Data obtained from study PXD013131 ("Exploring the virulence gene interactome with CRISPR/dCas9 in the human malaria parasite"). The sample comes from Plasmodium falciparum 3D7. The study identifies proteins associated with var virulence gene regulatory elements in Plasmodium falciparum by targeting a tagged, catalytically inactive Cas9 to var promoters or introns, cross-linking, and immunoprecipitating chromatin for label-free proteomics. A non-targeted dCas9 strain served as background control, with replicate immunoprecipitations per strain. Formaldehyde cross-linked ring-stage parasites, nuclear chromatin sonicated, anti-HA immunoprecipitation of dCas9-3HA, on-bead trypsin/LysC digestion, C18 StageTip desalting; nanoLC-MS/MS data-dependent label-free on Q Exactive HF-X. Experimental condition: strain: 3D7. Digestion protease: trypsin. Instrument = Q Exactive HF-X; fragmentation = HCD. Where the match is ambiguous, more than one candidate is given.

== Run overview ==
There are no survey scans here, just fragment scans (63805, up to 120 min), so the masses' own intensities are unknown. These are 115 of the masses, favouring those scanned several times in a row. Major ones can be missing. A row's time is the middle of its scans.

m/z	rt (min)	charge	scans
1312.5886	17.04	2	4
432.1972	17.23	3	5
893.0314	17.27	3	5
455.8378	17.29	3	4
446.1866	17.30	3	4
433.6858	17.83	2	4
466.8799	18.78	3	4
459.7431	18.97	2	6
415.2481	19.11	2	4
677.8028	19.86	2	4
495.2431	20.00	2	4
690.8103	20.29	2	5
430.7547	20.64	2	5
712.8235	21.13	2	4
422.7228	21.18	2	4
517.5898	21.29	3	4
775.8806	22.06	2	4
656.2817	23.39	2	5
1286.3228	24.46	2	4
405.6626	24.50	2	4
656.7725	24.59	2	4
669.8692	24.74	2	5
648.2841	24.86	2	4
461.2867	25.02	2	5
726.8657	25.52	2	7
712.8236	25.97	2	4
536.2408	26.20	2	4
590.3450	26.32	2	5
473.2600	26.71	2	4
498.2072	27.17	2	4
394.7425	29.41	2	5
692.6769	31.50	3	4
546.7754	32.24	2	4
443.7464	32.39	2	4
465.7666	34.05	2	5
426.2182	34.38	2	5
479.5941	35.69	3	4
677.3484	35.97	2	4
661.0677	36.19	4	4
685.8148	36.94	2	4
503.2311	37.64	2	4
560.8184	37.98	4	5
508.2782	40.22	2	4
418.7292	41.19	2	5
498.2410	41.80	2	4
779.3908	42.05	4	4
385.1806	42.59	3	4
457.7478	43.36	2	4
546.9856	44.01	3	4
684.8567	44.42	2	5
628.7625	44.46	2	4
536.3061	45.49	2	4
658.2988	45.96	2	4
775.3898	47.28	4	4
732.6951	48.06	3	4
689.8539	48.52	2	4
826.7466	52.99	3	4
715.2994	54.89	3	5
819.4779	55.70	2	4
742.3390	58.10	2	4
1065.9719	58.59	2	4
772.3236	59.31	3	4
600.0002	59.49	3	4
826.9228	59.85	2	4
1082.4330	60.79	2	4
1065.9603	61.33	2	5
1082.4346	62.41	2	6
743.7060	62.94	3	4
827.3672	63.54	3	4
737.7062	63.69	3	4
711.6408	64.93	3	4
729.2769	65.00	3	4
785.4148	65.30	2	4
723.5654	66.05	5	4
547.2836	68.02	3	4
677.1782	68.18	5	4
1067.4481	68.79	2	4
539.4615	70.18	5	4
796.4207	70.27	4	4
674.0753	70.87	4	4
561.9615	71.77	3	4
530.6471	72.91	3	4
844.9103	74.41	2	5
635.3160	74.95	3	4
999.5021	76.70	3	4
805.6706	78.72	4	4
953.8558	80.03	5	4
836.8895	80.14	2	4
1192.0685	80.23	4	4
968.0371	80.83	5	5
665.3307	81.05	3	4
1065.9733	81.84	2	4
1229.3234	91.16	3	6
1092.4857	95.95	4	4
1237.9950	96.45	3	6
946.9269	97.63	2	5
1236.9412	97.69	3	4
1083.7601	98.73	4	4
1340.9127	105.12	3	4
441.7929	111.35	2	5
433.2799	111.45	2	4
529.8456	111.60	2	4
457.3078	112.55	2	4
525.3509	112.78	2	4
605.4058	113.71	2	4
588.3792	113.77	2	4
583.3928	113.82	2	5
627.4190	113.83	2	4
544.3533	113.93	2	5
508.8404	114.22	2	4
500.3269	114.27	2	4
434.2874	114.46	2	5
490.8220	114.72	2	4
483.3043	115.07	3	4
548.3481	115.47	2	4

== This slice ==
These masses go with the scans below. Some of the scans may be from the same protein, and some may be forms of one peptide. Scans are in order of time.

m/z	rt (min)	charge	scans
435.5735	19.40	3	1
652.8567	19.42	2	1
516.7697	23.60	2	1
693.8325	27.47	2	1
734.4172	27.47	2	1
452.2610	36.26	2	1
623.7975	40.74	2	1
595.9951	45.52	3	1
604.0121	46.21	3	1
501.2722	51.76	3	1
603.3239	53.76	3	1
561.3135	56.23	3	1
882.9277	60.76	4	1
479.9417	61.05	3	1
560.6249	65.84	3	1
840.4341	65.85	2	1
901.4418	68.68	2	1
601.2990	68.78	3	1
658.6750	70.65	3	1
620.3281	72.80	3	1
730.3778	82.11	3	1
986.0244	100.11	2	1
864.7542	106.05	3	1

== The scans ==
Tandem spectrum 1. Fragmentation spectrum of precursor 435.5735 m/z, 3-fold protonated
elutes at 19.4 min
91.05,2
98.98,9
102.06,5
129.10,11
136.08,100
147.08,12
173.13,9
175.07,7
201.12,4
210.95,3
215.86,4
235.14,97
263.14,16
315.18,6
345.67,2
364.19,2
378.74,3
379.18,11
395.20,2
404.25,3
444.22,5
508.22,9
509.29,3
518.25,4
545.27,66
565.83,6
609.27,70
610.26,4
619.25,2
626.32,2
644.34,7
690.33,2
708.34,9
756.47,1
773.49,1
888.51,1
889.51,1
Assignment: SSLEDQKIKEK
Match confidence: 90%
Fragment matches: {"a2": 147.08, "y1-H2O": 129.10, "b2": 175.07, "y9²⁺": 565.83, "E immonium": 102.06, "y3": 404.25, "y8²⁺": 509.29, "y6-NH3²⁺": 378.74, "y7 iso1": 889.51, "y7": 888.51, "y6": 773.49, "y6-NH3": 756.47}

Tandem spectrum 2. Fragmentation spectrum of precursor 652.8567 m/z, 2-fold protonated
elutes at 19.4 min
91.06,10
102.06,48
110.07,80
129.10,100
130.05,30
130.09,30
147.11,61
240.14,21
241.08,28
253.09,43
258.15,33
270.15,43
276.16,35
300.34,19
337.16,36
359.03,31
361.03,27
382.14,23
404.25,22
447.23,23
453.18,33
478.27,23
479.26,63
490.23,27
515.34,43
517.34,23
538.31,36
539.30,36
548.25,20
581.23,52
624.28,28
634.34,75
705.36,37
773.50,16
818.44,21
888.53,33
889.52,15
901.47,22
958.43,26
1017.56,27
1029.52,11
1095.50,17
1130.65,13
The same neutral mass as scan 1, at another charge and at about the same time. Recurring here: scan 1's y3, y6 and y7.
Assignment: SSLEDQKIKEK
Match confidence: 99%
Fragment matches: {"y1-H2O": 129.10, "y1": 147.11, "E immonium": 102.06, "b3-H2O": 270.15, "y2": 276.16, "y7": 888.53, "y2-H2O": 258.15, "y1-NH3": 130.09, "y8": 1017.56, "y4": 517.34, "y3": 404.25, "b8": 901.47, "y6": 773.50, "y9": 1130.65}

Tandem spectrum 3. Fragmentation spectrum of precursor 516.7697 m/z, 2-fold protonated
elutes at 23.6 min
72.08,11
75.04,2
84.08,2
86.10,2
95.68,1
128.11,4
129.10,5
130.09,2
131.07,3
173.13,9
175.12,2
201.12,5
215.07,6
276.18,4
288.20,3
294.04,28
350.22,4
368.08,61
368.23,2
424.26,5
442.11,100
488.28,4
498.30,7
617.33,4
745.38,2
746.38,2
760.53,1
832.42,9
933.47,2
Assignment: VTSQEAEIR
Match confidence: 99%
Fragment matches: {"V immonium": 72.08, "y7": 832.42, "a2": 173.13, "b2": 201.12, "y5": 617.33, "y4": 488.28, "y2": 288.20, "y8": 933.47, "L/I immonium": 86.10, "y1": 175.12, "y6": 745.38}

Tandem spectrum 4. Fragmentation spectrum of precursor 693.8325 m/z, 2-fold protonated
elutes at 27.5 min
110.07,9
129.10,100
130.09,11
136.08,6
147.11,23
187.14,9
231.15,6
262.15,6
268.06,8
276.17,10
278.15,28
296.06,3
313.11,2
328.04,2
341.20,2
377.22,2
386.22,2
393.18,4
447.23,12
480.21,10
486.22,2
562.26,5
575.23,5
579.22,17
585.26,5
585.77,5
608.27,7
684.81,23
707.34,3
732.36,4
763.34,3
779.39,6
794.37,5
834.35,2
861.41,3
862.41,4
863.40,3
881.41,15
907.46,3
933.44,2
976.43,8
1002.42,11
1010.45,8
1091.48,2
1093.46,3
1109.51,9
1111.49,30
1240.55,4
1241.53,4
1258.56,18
Assignment: KFTESSVQSDMK
Match confidence: 99%
Fragment matches: {"y1-H2O": 129.10, "y10": 1111.49, "y2": 278.15, "precursor-H2O²⁺": 684.81, "y1": 147.11, "y11": 1258.56, "y8": 881.41, "y1-NH3": 130.09, "b2": 276.17, "y4": 480.21, "b10": 1109.51, "y9": 1010.45, "y5": 608.27, "b7": 779.39, "y7": 794.37, "b11": 1240.55, "y3": 393.18, "y11-NH3": 1241.53, "y8-H2O": 863.40, "b8": 907.46, "y6": 707.34, "y10-H2O": 1093.46, "b3": 377.22, "b10-H2O": 1091.48}

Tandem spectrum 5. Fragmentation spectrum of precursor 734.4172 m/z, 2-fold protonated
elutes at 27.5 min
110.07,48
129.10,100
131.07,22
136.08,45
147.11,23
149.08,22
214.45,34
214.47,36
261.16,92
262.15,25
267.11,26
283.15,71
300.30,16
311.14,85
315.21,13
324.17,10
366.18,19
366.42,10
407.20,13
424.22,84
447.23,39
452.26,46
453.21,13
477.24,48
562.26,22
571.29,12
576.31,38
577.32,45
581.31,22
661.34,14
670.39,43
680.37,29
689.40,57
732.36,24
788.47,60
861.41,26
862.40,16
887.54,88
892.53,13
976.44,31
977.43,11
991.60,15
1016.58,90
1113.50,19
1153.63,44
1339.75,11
Assignment: KSVHEVVLVGGSTR
Match confidence: 99%
Fragment matches: {"y10": 1016.58, "y9": 887.54, "y8": 788.47, "y7": 689.40, "y5": 477.24, "H immonium": 110.07, "b4": 452.26, "y11²⁺": 577.32, "y11": 1153.63, "y6": 576.31, "b6": 680.37, "b5": 581.31, "VHE internal": 366.18, "b9": 991.60, "SVHE internal": 453.21, "b8": 892.53, "b3": 315.21, "y13": 1339.75, "SVH internal": 324.17}

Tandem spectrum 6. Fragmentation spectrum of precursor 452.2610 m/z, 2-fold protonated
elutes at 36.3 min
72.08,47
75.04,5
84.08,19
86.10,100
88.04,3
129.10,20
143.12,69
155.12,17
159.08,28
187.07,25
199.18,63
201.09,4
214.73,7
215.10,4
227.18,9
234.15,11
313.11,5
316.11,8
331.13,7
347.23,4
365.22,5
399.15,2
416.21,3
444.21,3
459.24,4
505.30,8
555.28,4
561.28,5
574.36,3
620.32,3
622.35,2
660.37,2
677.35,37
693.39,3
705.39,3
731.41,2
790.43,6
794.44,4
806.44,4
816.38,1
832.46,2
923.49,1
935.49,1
Assignment: LIGDSALSK
Match confidence: 99%
Fragment matches: {"L/I immonium": 86.10, "a2": 199.18, "y7": 677.35, "SA internal": 159.08, "y1-H2O": 129.10, "K-NH3 immonium": 84.08, "y2": 234.15, "b2": 227.18, "y5": 505.30, "GDSA internal": 331.13, "y8": 790.43, "y3": 347.23, "D immonium": 88.04, "y6": 620.32}

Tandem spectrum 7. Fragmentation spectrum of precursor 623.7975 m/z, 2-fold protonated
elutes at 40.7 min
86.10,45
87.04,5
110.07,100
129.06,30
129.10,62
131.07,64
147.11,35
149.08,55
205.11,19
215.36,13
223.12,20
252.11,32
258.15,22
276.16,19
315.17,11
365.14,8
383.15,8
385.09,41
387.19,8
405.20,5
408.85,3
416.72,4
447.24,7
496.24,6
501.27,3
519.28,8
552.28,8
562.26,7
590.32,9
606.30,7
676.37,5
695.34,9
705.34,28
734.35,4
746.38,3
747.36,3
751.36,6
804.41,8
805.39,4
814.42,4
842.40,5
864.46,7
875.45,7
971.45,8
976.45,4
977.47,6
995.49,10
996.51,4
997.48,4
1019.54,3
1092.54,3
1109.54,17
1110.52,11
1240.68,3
Assignment: HNMLQAFEEK
Match confidence: 99%
Fragment matches: {"H immonium": 110.07, "y1-H2O": 129.10, "L/I immonium": 86.10, "y1": 147.11, "b2": 252.11, "y2-H2O": 258.15, "y2": 276.16, "y9": 1109.54, "y8": 995.49, "b6": 695.34, "y3-H2O": 387.19, "b3-H2O": 365.14, "b3": 383.15, "y4": 552.28, "b8": 971.45, "y7": 864.46, "b4": 496.24, "y6": 751.36, "y3": 405.20, "b7": 842.40, "y6-NH3": 734.35}

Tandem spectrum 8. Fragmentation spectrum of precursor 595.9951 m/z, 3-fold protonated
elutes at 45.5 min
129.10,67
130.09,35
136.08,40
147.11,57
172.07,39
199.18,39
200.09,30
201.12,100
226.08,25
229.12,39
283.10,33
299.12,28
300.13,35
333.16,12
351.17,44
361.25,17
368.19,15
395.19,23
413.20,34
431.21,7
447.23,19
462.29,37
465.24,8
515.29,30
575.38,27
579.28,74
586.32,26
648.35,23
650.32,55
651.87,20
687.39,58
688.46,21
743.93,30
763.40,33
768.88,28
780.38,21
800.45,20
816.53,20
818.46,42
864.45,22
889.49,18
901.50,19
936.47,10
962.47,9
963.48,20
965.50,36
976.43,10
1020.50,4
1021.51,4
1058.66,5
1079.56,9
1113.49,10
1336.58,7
Assignment: GNQLADENKQLITTIK
Match confidence: 99%
Fragment matches: {"y1-H2O": 129.10, "y12²⁺": 687.39, "y1": 147.11, "b2": 172.07, "y4": 462.29, "b3": 300.13, "y1-NH3": 130.09, "b3-NH3": 283.10, "y13²⁺": 743.93, "y5": 575.38, "y6": 688.46, "y7": 816.53, "y11²⁺": 651.87, "y3": 361.25, "y9": 1058.66}

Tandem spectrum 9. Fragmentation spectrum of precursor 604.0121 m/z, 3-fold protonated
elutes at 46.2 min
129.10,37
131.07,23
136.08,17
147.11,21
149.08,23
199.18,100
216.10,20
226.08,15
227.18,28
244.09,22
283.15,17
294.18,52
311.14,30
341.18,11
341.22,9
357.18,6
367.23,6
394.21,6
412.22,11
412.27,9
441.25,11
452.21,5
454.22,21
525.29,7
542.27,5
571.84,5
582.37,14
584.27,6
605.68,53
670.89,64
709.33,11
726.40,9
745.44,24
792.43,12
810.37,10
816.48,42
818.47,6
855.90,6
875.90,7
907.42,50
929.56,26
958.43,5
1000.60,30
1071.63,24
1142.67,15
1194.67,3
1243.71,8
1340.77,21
Assignment: IINEPTAAAIAYGLHKK
Match confidence: 99%
Fragment matches: {"a2": 199.18, "y13²⁺": 670.89, "y7": 816.48, "y1-H2O": 129.10, "y9": 1000.60, "b2": 227.18, "y8": 929.56, "y6": 745.44, "y10": 1071.63, "NE internal": 244.09, "y1": 147.11, "y13": 1340.77, "NE-CO internal": 216.10, "Y immonium": 136.08, "y11": 1142.67, "NE-H2O internal": 226.08, "y5": 582.37, "y15²⁺": 792.43, "PTAA internal": 341.18, "y14-H2O²⁺": 726.40, "b3": 341.22, "y12": 1243.71, "INE internal": 357.18, "y11²⁺": 571.84}

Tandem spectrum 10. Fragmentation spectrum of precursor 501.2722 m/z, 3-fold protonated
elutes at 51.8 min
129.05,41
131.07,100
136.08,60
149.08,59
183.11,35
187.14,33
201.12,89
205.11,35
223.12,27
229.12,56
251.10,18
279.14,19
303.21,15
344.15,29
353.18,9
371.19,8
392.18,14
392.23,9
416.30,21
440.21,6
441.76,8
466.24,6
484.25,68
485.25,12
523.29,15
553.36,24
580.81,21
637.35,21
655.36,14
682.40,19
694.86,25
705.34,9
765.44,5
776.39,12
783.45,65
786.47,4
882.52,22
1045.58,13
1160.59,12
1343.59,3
Assignment: LDLDYVTEHIRK
Match confidence: 99%
Fragment matches: {"a2": 201.12, "y6": 783.45, "Y immonium": 136.08, "b2": 229.12, "DLD internal": 344.15, "y11²⁺": 694.86, "y4": 553.36, "y7": 882.52, "y10²⁺": 637.35, "y3": 416.30, "y9²⁺": 580.81, "y5": 682.40, "y8²⁺": 523.29, "y2": 303.21, "y8": 1045.58, "y6²⁺": 392.23, "y7²⁺": 441.76, "y6-H2O": 765.44}

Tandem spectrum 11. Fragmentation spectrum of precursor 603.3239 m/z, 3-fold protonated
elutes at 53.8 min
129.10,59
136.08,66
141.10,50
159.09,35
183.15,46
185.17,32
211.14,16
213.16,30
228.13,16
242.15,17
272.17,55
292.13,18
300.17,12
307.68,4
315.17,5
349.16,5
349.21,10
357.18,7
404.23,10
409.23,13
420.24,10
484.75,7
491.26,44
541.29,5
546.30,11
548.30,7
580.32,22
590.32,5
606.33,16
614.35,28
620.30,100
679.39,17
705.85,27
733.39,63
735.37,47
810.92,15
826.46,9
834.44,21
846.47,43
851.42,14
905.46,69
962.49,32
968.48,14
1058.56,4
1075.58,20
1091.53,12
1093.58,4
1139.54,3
Assignment: KYSNLEVQLIESTQR
Match confidence: 99%
Fragment matches: {"y5": 620.30, "Y immonium": 136.08, "y6": 733.39, "b6": 735.37, "y4": 491.26, "y7": 846.47, "b8": 962.49, "b7": 834.44, "b9": 1075.58, "b5": 606.33, "y3": 404.23, "NLE internal": 357.18, "SNL internal": 315.17, "b9-NH3": 1058.56}

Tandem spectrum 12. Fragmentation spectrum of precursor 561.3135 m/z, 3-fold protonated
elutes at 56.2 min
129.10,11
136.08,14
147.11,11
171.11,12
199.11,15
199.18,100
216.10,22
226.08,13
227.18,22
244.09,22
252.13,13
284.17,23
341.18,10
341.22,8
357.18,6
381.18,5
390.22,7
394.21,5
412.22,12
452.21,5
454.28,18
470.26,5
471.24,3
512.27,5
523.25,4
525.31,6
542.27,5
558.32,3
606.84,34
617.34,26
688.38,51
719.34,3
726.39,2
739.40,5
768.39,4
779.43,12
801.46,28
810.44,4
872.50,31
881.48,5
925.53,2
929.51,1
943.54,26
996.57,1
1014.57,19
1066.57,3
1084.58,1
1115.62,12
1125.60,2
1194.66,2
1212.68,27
Compared with scan 9, this peptide measures about 128.10 Da lighter. Shared peaks include that scan's b2, b3 and y1. Moved by the same mass: scan 9's y5 to 454.28 (y4 here), y6 to 617.34 (y5 here), y7 to 688.38 (y6 here), y8 to 801.46 (y7 here), y9 to 872.50 (y8 here).
Assignment: IINEPTAAAIAYGLHK
Match confidence: 99%
Fragment matches: {"a2": 199.18, "y6": 688.38, "y12²⁺": 606.84, "y8": 872.50, "y7": 801.46, "y12": 1212.68, "y9": 943.54, "y5": 617.34, "y2": 284.17, "NE-CO internal": 216.10, "b2": 227.18, "NE internal": 244.09, "y10": 1014.57, "y4": 454.28, "PT internal": 199.11, "Y immonium": 136.08, "NE-H2O internal": 226.08, "y11": 1115.62, "PTAAA internal": 412.22, "GL internal": 171.11, "y1": 147.11, "y1-H2O": 129.10, "PTAA internal": 341.18, "b3": 341.22, "PTAAAI internal": 525.31, "INE internal": 357.18, "b4": 470.26, "b9": 881.48, "b7": 739.40, "b8": 810.44, "YGLH internal": 471.24, "y11²⁺": 558.32, "y12-H2O": 1194.66}

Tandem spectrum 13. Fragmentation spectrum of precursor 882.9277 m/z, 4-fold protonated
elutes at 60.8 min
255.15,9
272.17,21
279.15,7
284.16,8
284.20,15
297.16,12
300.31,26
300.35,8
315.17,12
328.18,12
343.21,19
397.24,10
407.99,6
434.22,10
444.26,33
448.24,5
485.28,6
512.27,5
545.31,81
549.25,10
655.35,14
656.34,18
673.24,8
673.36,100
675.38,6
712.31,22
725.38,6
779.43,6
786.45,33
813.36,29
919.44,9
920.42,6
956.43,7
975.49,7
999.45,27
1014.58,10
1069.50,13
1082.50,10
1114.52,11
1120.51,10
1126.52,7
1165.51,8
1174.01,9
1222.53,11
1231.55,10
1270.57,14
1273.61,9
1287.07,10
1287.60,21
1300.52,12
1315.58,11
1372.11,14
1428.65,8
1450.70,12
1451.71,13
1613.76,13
Assignment: AVLNSIQEEHDVEDAHKYYSADDLLQTTAPR
Match confidence: 90%
Fragment matches: {"y6": 673.36, "y5": 545.31, "y7": 786.45, "y4": 444.26, "y2": 272.17, "y3": 343.21, "y6-NH3": 656.34, "b3": 284.20, "y6-H2O": 655.35, "b24²⁺": 1372.11, "y13 iso1": 1451.71, "y14": 1613.76, "LNS-H2O internal": 297.16, "y13": 1450.70, "LNS internal": 315.17, "y6-H2O²⁺": 328.18, "b23²⁺": 1315.58, "y28³⁺": 1082.50, "y9": 1014.58, "y2-NH3": 255.15, "b25²⁺": 1428.65, "y17²⁺": 975.49, "b5": 485.28}

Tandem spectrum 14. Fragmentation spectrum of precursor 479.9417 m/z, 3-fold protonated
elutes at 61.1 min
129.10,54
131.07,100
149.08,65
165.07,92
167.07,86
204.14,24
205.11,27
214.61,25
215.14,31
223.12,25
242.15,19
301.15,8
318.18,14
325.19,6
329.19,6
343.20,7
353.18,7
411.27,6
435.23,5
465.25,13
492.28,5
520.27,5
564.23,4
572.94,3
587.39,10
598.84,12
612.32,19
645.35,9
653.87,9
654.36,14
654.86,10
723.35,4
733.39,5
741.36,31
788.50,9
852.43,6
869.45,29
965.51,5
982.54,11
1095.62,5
Assignment: IQTLIKEFFNGK
Match confidence: 99%
Fragment matches: {"y1-H2O": 129.10, "y6": 741.36, "y7": 869.45, "y2": 204.14, "y5": 612.32, "b2": 242.15, "y3": 318.18, "y11-NH3²⁺": 654.36, "y4": 465.25, "y10²⁺": 598.84, "y8": 982.54, "y11-H2O²⁺": 653.87, "y3-NH3": 301.15, "b3": 343.20, "y7-NH3": 852.43, "b3-H2O": 325.19, "y9": 1095.62, "y7²⁺": 435.23, "y8-NH3": 965.51, "y6-H2O": 723.35}

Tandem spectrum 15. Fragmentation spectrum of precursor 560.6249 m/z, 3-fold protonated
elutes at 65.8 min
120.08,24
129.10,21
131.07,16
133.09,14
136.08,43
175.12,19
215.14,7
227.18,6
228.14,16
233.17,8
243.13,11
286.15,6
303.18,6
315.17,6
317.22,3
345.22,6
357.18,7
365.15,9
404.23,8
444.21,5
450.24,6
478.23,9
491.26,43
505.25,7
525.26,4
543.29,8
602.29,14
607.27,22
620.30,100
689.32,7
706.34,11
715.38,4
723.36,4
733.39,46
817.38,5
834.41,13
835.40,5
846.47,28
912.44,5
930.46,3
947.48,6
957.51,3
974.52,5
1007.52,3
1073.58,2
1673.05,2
Compared with scan 11, the neutral mass is about 128.10 Da lighter. Recurring here: that scan's y3, y4, y5, y6 and y7. Moved by the same mass: that scan's b5 to 478.23 (b4 here), b6 to 607.27 (b5 here), b7 to 706.34 (b6 here), b8 to 834.41 (b7 here), b9 to 947.48 (b8 here).
Assignment: YSNLEVQLIESTQR
Match confidence: 99%
Fragment matches: {"y5": 620.30, "y6": 733.39, "y4": 491.26, "Y immonium": 136.08, "y7": 846.47, "b5": 607.27, "y1": 175.12, "NL internal": 228.14, "y5-H2O": 602.29, "b7": 834.41, "LE internal": 243.13, "b6": 706.34, "b3": 365.15, "b4": 478.23, "y3": 404.23, "NLE internal": 357.18, "LE-CO internal": 215.14, "b6-NH3": 689.32, "b8": 947.48, "a4": 450.24, "y2": 303.18, "LI internal": 227.18, "y2-NH3": 286.15, "SNL internal": 315.17, "SNLE internal": 444.21, "b7-NH3": 817.38, "y12²⁺": 715.38, "b8-NH3": 930.46, "y8-NH3": 957.51}

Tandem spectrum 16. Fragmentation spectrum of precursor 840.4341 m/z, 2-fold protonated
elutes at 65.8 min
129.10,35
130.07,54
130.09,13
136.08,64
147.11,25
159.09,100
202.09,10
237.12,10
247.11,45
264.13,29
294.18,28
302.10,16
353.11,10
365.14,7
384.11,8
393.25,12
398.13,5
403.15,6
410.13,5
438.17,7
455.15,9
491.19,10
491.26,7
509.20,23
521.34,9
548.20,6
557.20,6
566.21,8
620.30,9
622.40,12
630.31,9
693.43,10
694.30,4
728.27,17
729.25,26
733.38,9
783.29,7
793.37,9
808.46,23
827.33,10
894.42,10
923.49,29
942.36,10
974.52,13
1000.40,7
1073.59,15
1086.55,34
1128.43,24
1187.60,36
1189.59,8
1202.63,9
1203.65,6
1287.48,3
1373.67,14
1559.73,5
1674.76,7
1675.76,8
Same neutral mass as scan 15, at another charge and at about the same time. The peaks in common include that scan's b3, y4, y5 and y6.
Assignment: YSNLEVQLIESTQR
Match confidence: 99%
Fragment matches: {"Y immonium": 136.08, "y9": 1073.59, "y8": 974.52, "y5": 620.30, "y10": 1202.63, "y6": 733.38, "b10": 1189.59, "y4": 491.26, "b3": 365.14}

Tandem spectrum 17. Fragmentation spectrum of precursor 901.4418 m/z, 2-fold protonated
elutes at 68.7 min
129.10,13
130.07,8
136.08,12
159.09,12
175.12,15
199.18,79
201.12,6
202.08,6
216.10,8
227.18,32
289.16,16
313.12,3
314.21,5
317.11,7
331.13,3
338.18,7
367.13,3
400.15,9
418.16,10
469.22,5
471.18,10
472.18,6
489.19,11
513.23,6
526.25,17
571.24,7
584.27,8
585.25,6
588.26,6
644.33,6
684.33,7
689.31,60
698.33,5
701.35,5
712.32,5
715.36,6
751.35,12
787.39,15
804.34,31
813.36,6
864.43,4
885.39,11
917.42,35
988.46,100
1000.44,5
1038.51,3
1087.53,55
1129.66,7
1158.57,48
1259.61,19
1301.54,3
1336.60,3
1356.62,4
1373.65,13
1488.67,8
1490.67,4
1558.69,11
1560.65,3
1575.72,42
Assignment: IISDNTAVALDYGMYR
Match confidence: 99%
Fragment matches: {"y8": 988.46, "a2": 199.18, "y5": 689.31, "y9": 1087.53, "y10": 1158.57, "y14": 1575.72, "y7": 917.42, "b2": 227.18, "y6": 804.34, "y11": 1259.61, "y4": 526.25, "y1": 175.12, "y12": 1373.65, "Y immonium": 136.08, "y14-NH3": 1558.69, "SDNT internal": 418.16, "y13": 1488.67, "NT internal": 216.10, "SDN internal": 317.11, "y2": 338.18, "b7": 715.36, "IS internal": 201.12, "b6": 644.33, "b3": 314.21, "b7-NH3": 698.33, "y3": 469.22, "y12-NH3": 1356.62, "DNT internal": 331.13, "DNT-H2O internal": 313.12}

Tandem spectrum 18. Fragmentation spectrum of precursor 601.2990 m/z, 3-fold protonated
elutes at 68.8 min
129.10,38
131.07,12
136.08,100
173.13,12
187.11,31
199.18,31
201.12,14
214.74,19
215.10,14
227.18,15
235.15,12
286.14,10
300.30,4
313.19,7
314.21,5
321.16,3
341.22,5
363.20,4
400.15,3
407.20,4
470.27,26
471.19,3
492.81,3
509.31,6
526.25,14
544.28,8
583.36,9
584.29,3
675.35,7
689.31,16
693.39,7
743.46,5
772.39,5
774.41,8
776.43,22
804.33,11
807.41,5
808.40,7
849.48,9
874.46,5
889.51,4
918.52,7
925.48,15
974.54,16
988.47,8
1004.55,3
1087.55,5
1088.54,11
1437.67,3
The same neutral mass as scan 17, in a different charge state and at about the same time. The peaks in common include that scan's b2, b3, y4, y5, y6, y8 and y9.
Assignment: IISDNTAVALDYGMYR
Match confidence: 90%
Fragment matches: {"Y immonium": 136.08, "a2": 199.18, "y5": 689.31, "b2": 227.18, "y4": 526.25, "y6": 804.33, "y8": 988.47, "y9": 1087.55, "b3": 314.21, "y2-NH3": 321.16}

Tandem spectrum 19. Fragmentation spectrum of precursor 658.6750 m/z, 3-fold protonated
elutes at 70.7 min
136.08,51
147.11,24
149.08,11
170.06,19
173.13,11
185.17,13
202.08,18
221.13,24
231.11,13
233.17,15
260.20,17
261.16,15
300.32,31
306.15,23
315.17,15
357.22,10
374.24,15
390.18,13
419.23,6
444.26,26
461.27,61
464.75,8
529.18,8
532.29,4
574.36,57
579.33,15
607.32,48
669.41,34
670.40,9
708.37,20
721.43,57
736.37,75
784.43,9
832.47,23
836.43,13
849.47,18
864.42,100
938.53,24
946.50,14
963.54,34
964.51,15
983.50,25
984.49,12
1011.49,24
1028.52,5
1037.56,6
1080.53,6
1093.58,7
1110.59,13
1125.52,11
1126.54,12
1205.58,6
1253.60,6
Assignment: SRLSYEQFNQFLSNIK
Match confidence: 99%
Fragment matches: {"b7": 864.42, "b6": 736.37, "y4": 461.27, "y5": 574.36, "y6": 721.43, "Y immonium": 136.08, "b5": 607.32, "y8": 963.54, "b4": 444.26, "a8": 983.50, "b8": 1011.49, "y1": 147.11, "y7-NH3": 832.47, "a6": 708.37, "y7": 849.47, "SN internal": 202.08, "y2": 260.20, "a5": 579.33, "LSN internal": 315.17, "y3": 374.24, "FL-CO internal": 233.17, "FL internal": 261.16, "y8-NH3": 946.50, "a7": 836.43, "y9": 1110.59, "QFN internal": 390.18, "b9 iso1": 1126.54, "b9": 1125.52, "b3": 357.22, "y9-NH3": 1093.58, "b10": 1253.60}

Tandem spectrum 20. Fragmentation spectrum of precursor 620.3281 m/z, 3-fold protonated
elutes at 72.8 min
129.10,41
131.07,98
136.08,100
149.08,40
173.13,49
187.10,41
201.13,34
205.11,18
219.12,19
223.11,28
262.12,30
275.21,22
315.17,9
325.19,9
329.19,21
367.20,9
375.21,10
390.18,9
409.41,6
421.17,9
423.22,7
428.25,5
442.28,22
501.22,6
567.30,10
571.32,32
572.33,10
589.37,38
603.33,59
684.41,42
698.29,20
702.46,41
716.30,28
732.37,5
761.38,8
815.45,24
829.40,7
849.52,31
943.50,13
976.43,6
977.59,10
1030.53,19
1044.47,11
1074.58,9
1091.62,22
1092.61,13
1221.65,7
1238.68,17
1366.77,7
Assignment: LSYEQFNQFLSNIKK
Match confidence: 99%
Fragment matches: {"Y immonium": 136.08, "a2": 173.13, "y1-H2O": 129.10, "y6": 702.46, "y5": 589.37, "b2": 201.13, "y7": 849.52, "y2": 275.21, "y9": 1091.62, "y10": 1238.68, "y5-NH3": 572.33, "y8": 977.59, "QFN internal": 390.18, "LSN internal": 315.17, "y9-NH3": 1074.58, "y10-NH3": 1221.65, "y11": 1366.77, "LSNI internal": 428.25}

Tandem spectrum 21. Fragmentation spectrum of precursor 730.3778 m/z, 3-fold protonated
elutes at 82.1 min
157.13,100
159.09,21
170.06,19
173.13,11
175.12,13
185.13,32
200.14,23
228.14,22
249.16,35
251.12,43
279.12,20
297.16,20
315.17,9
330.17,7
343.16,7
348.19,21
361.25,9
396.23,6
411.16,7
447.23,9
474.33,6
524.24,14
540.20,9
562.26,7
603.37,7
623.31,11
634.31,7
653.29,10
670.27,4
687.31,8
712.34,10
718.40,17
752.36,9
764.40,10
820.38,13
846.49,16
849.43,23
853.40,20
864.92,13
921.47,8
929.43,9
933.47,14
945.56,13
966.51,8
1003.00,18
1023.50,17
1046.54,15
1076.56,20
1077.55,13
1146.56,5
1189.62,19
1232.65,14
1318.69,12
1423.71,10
Assignment: AIYLSDAHEINLMDELTLK
Match confidence: 99%
Fragment matches: {"a2": 157.13, "b2": 185.13, "y7": 849.43, "b3": 348.19, "y9": 1076.56, "y17²⁺": 1003.00, "y6": 718.40, "y15²⁺": 864.92, "y11": 1318.69, "y3": 361.25, "y16²⁺": 921.47, "y5": 603.37, "SDAH internal": 411.16, "y4": 474.33}

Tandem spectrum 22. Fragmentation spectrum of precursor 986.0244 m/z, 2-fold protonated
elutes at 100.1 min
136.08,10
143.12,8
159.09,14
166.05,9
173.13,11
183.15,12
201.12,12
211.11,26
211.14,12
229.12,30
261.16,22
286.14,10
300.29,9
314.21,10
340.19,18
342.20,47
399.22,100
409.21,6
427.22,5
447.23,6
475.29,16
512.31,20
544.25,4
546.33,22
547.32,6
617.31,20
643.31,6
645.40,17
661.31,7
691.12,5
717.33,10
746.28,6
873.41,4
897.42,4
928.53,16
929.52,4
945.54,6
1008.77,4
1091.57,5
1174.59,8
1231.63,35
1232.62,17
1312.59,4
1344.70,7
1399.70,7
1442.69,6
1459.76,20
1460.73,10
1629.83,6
Assignment: (ac)-SVLGIDIGNDNSVVATINK
Match confidence: 99%
Fragment matches: {"b4": 399.22, "b3": 342.20, "y12": 1231.63, "b2": 229.12, "b2-H2O": 211.11, "y2": 261.16, "y5": 546.33, "y14": 1459.76, "b5": 512.31, "y6": 645.40, "y4": 475.29, "a2": 201.12, "a3": 314.21, "GID internal": 286.14, "y11": 1174.59, "y13": 1344.70, "y16": 1629.83, "y9": 945.54, "y14-NH3": 1442.69}

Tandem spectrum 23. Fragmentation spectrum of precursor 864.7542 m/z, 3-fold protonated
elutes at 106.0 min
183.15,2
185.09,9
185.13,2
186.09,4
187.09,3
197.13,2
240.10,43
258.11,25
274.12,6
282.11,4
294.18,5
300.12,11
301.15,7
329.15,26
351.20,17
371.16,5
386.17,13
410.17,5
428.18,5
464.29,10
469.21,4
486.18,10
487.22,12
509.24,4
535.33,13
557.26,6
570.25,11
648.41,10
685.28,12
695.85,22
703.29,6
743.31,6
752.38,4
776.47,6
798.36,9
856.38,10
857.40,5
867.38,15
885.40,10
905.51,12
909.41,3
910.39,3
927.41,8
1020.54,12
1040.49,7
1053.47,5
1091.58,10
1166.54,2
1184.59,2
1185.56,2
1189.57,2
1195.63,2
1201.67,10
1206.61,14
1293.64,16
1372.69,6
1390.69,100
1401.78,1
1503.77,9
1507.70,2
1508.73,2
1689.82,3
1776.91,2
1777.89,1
Assignment: (ac)-TNAGTTDLSWLPSDADEQLALGFK
Match confidence: 99%
Fragment matches: {"y13": 1390.69, "b2-H2O": 240.10, "b3": 329.15, "b2": 258.11, "y13²⁺": 695.85, "y3": 351.20, "y12": 1293.64, "y11": 1206.61, "y5": 535.33, "b4": 386.17, "y9": 1020.54, "y8": 905.51, "b5": 487.22, "b7-H2O": 685.28, "b6-H2O": 570.25, "PSD internal": 300.12, "y10": 1091.58, "b9-H2O": 885.40, "y4": 464.29, "y6": 648.41, "y14": 1503.77, "b8-H2O": 798.36, "PS internal": 185.09, "a3": 301.15, "b7": 703.29, "y7": 776.47, "y13-H2O": 1372.69, "SW internal": 274.12, "PSDA internal": 371.16, "y2": 294.18, "b5-H2O": 469.21, "y14²⁺": 752.38, "PSD-H2O internal": 282.11, "NA internal": 186.09, "y16": 1776.91, "y11-NH3": 1189.57, "LA internal": 185.13}

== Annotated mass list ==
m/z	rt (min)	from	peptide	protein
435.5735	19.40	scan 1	SSLEDQKIKEK	Heat shock 70 kDa protein (P11144)
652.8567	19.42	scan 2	SSLEDQKIKEK	Heat shock 70 kDa protein (P11144)
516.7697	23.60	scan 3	VTSQEAEIR	At4g15545-like C-terminal domain-containing protein (Q8I308)
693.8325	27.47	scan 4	KFTESSVQSDMK	Heat shock 70 kDa protein (P11144)
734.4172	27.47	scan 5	KSVHEVVLVGGSTR	Heat shock 70 kDa protein (P11144)
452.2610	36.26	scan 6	LIGDSALSK	Heat shock protein 110 (Q8IC01)
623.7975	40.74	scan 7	HNMLQAFEEK	Plasmodium RESA N-terminal domain-containing protein (Q8IM73)
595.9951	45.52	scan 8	GNQLADENKQLITTIK	At4g15545-like C-terminal domain-containing protein (Q8I308)
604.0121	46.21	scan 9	IINEPTAAAIAYGLHKK	Heat shock 70 kDa protein (P11144)
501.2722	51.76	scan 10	LDLDYVTEHIRK	Plasmodium RESA N-terminal domain-containing protein (Q8IM73)
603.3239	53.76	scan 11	KYSNLEVQLIESTQR	At4g15545-like C-terminal domain-containing protein (Q8I308)
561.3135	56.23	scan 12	IINEPTAAAIAYGLHK	Heat shock 70 kDa protein (P11144)
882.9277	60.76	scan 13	AVLNSIQEEHDVEDAHKYYSADDLLQTTAPR	At4g15545-like C-terminal domain-containing protein (Q8I308)
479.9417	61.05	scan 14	IQTLIKEFFNGK	Heat shock 70 kDa protein (P11144)
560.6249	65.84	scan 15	YSNLEVQLIESTQR	At4g15545-like C-terminal domain-containing protein (Q8I308)
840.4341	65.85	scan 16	YSNLEVQLIESTQR	At4g15545-like C-terminal domain-containing protein (Q8I308)
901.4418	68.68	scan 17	IISDNTAVALDYGMYR	Heat shock protein 110 (Q8IC01)
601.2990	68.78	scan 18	IISDNTAVALDYGMYR	Heat shock protein 110 (Q8IC01)
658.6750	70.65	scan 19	SRLSYEQFNQFLSNIK	At4g15545-like C-terminal domain-containing protein (Q8I308)
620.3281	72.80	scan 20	LSYEQFNQFLSNIKK	At4g15545-like C-terminal domain-containing protein (Q8I308)
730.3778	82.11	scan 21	AIYLSDAHEINLMDELTLK	RNA helicase (O97285)
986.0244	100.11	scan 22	(ac)-SVLGIDIGNDNSVVATINK	Heat shock protein 110 (Q8IC01)
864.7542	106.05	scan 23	(ac)-TNAGTTDLSWLPSDADEQLALGFK	At4g15545-like C-terminal domain-containing protein (Q8I308)

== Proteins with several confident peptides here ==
- Scans 1, 2, 4, 5, 9, 12 and 14: 6 peptides of Heat shock 70 kDa protein (P11144). These scans cover residues 88-99, 184-200, 342-355, 359-370 and 564-574 of its 681 residues.
- Scans 3, 8, 11, 13, 15, 16, 19, 20 and 23: 8 peptides of At4g15545-like C-terminal domain-containing protein (PF3D7_0914400, Q8I308). These scans cover residues 2-25, 35-43, 62-92, 107-137 and 195-211 of its 249 residues.
- Scans 6, 17, 18 and 22: 3 peptides of Heat shock protein 110 (PF3D7_0708800, Q8IC01). These scans cover residues 2-20, 47-55 and 170-185 of its 873 residues.
- Scans 7 and 10: 2 peptides of Plasmodium RESA N-terminal domain-containing protein (PF3D7_1401600, Q8IM73). These scans cover residues 300-309 and 317-328 of its 478 residues.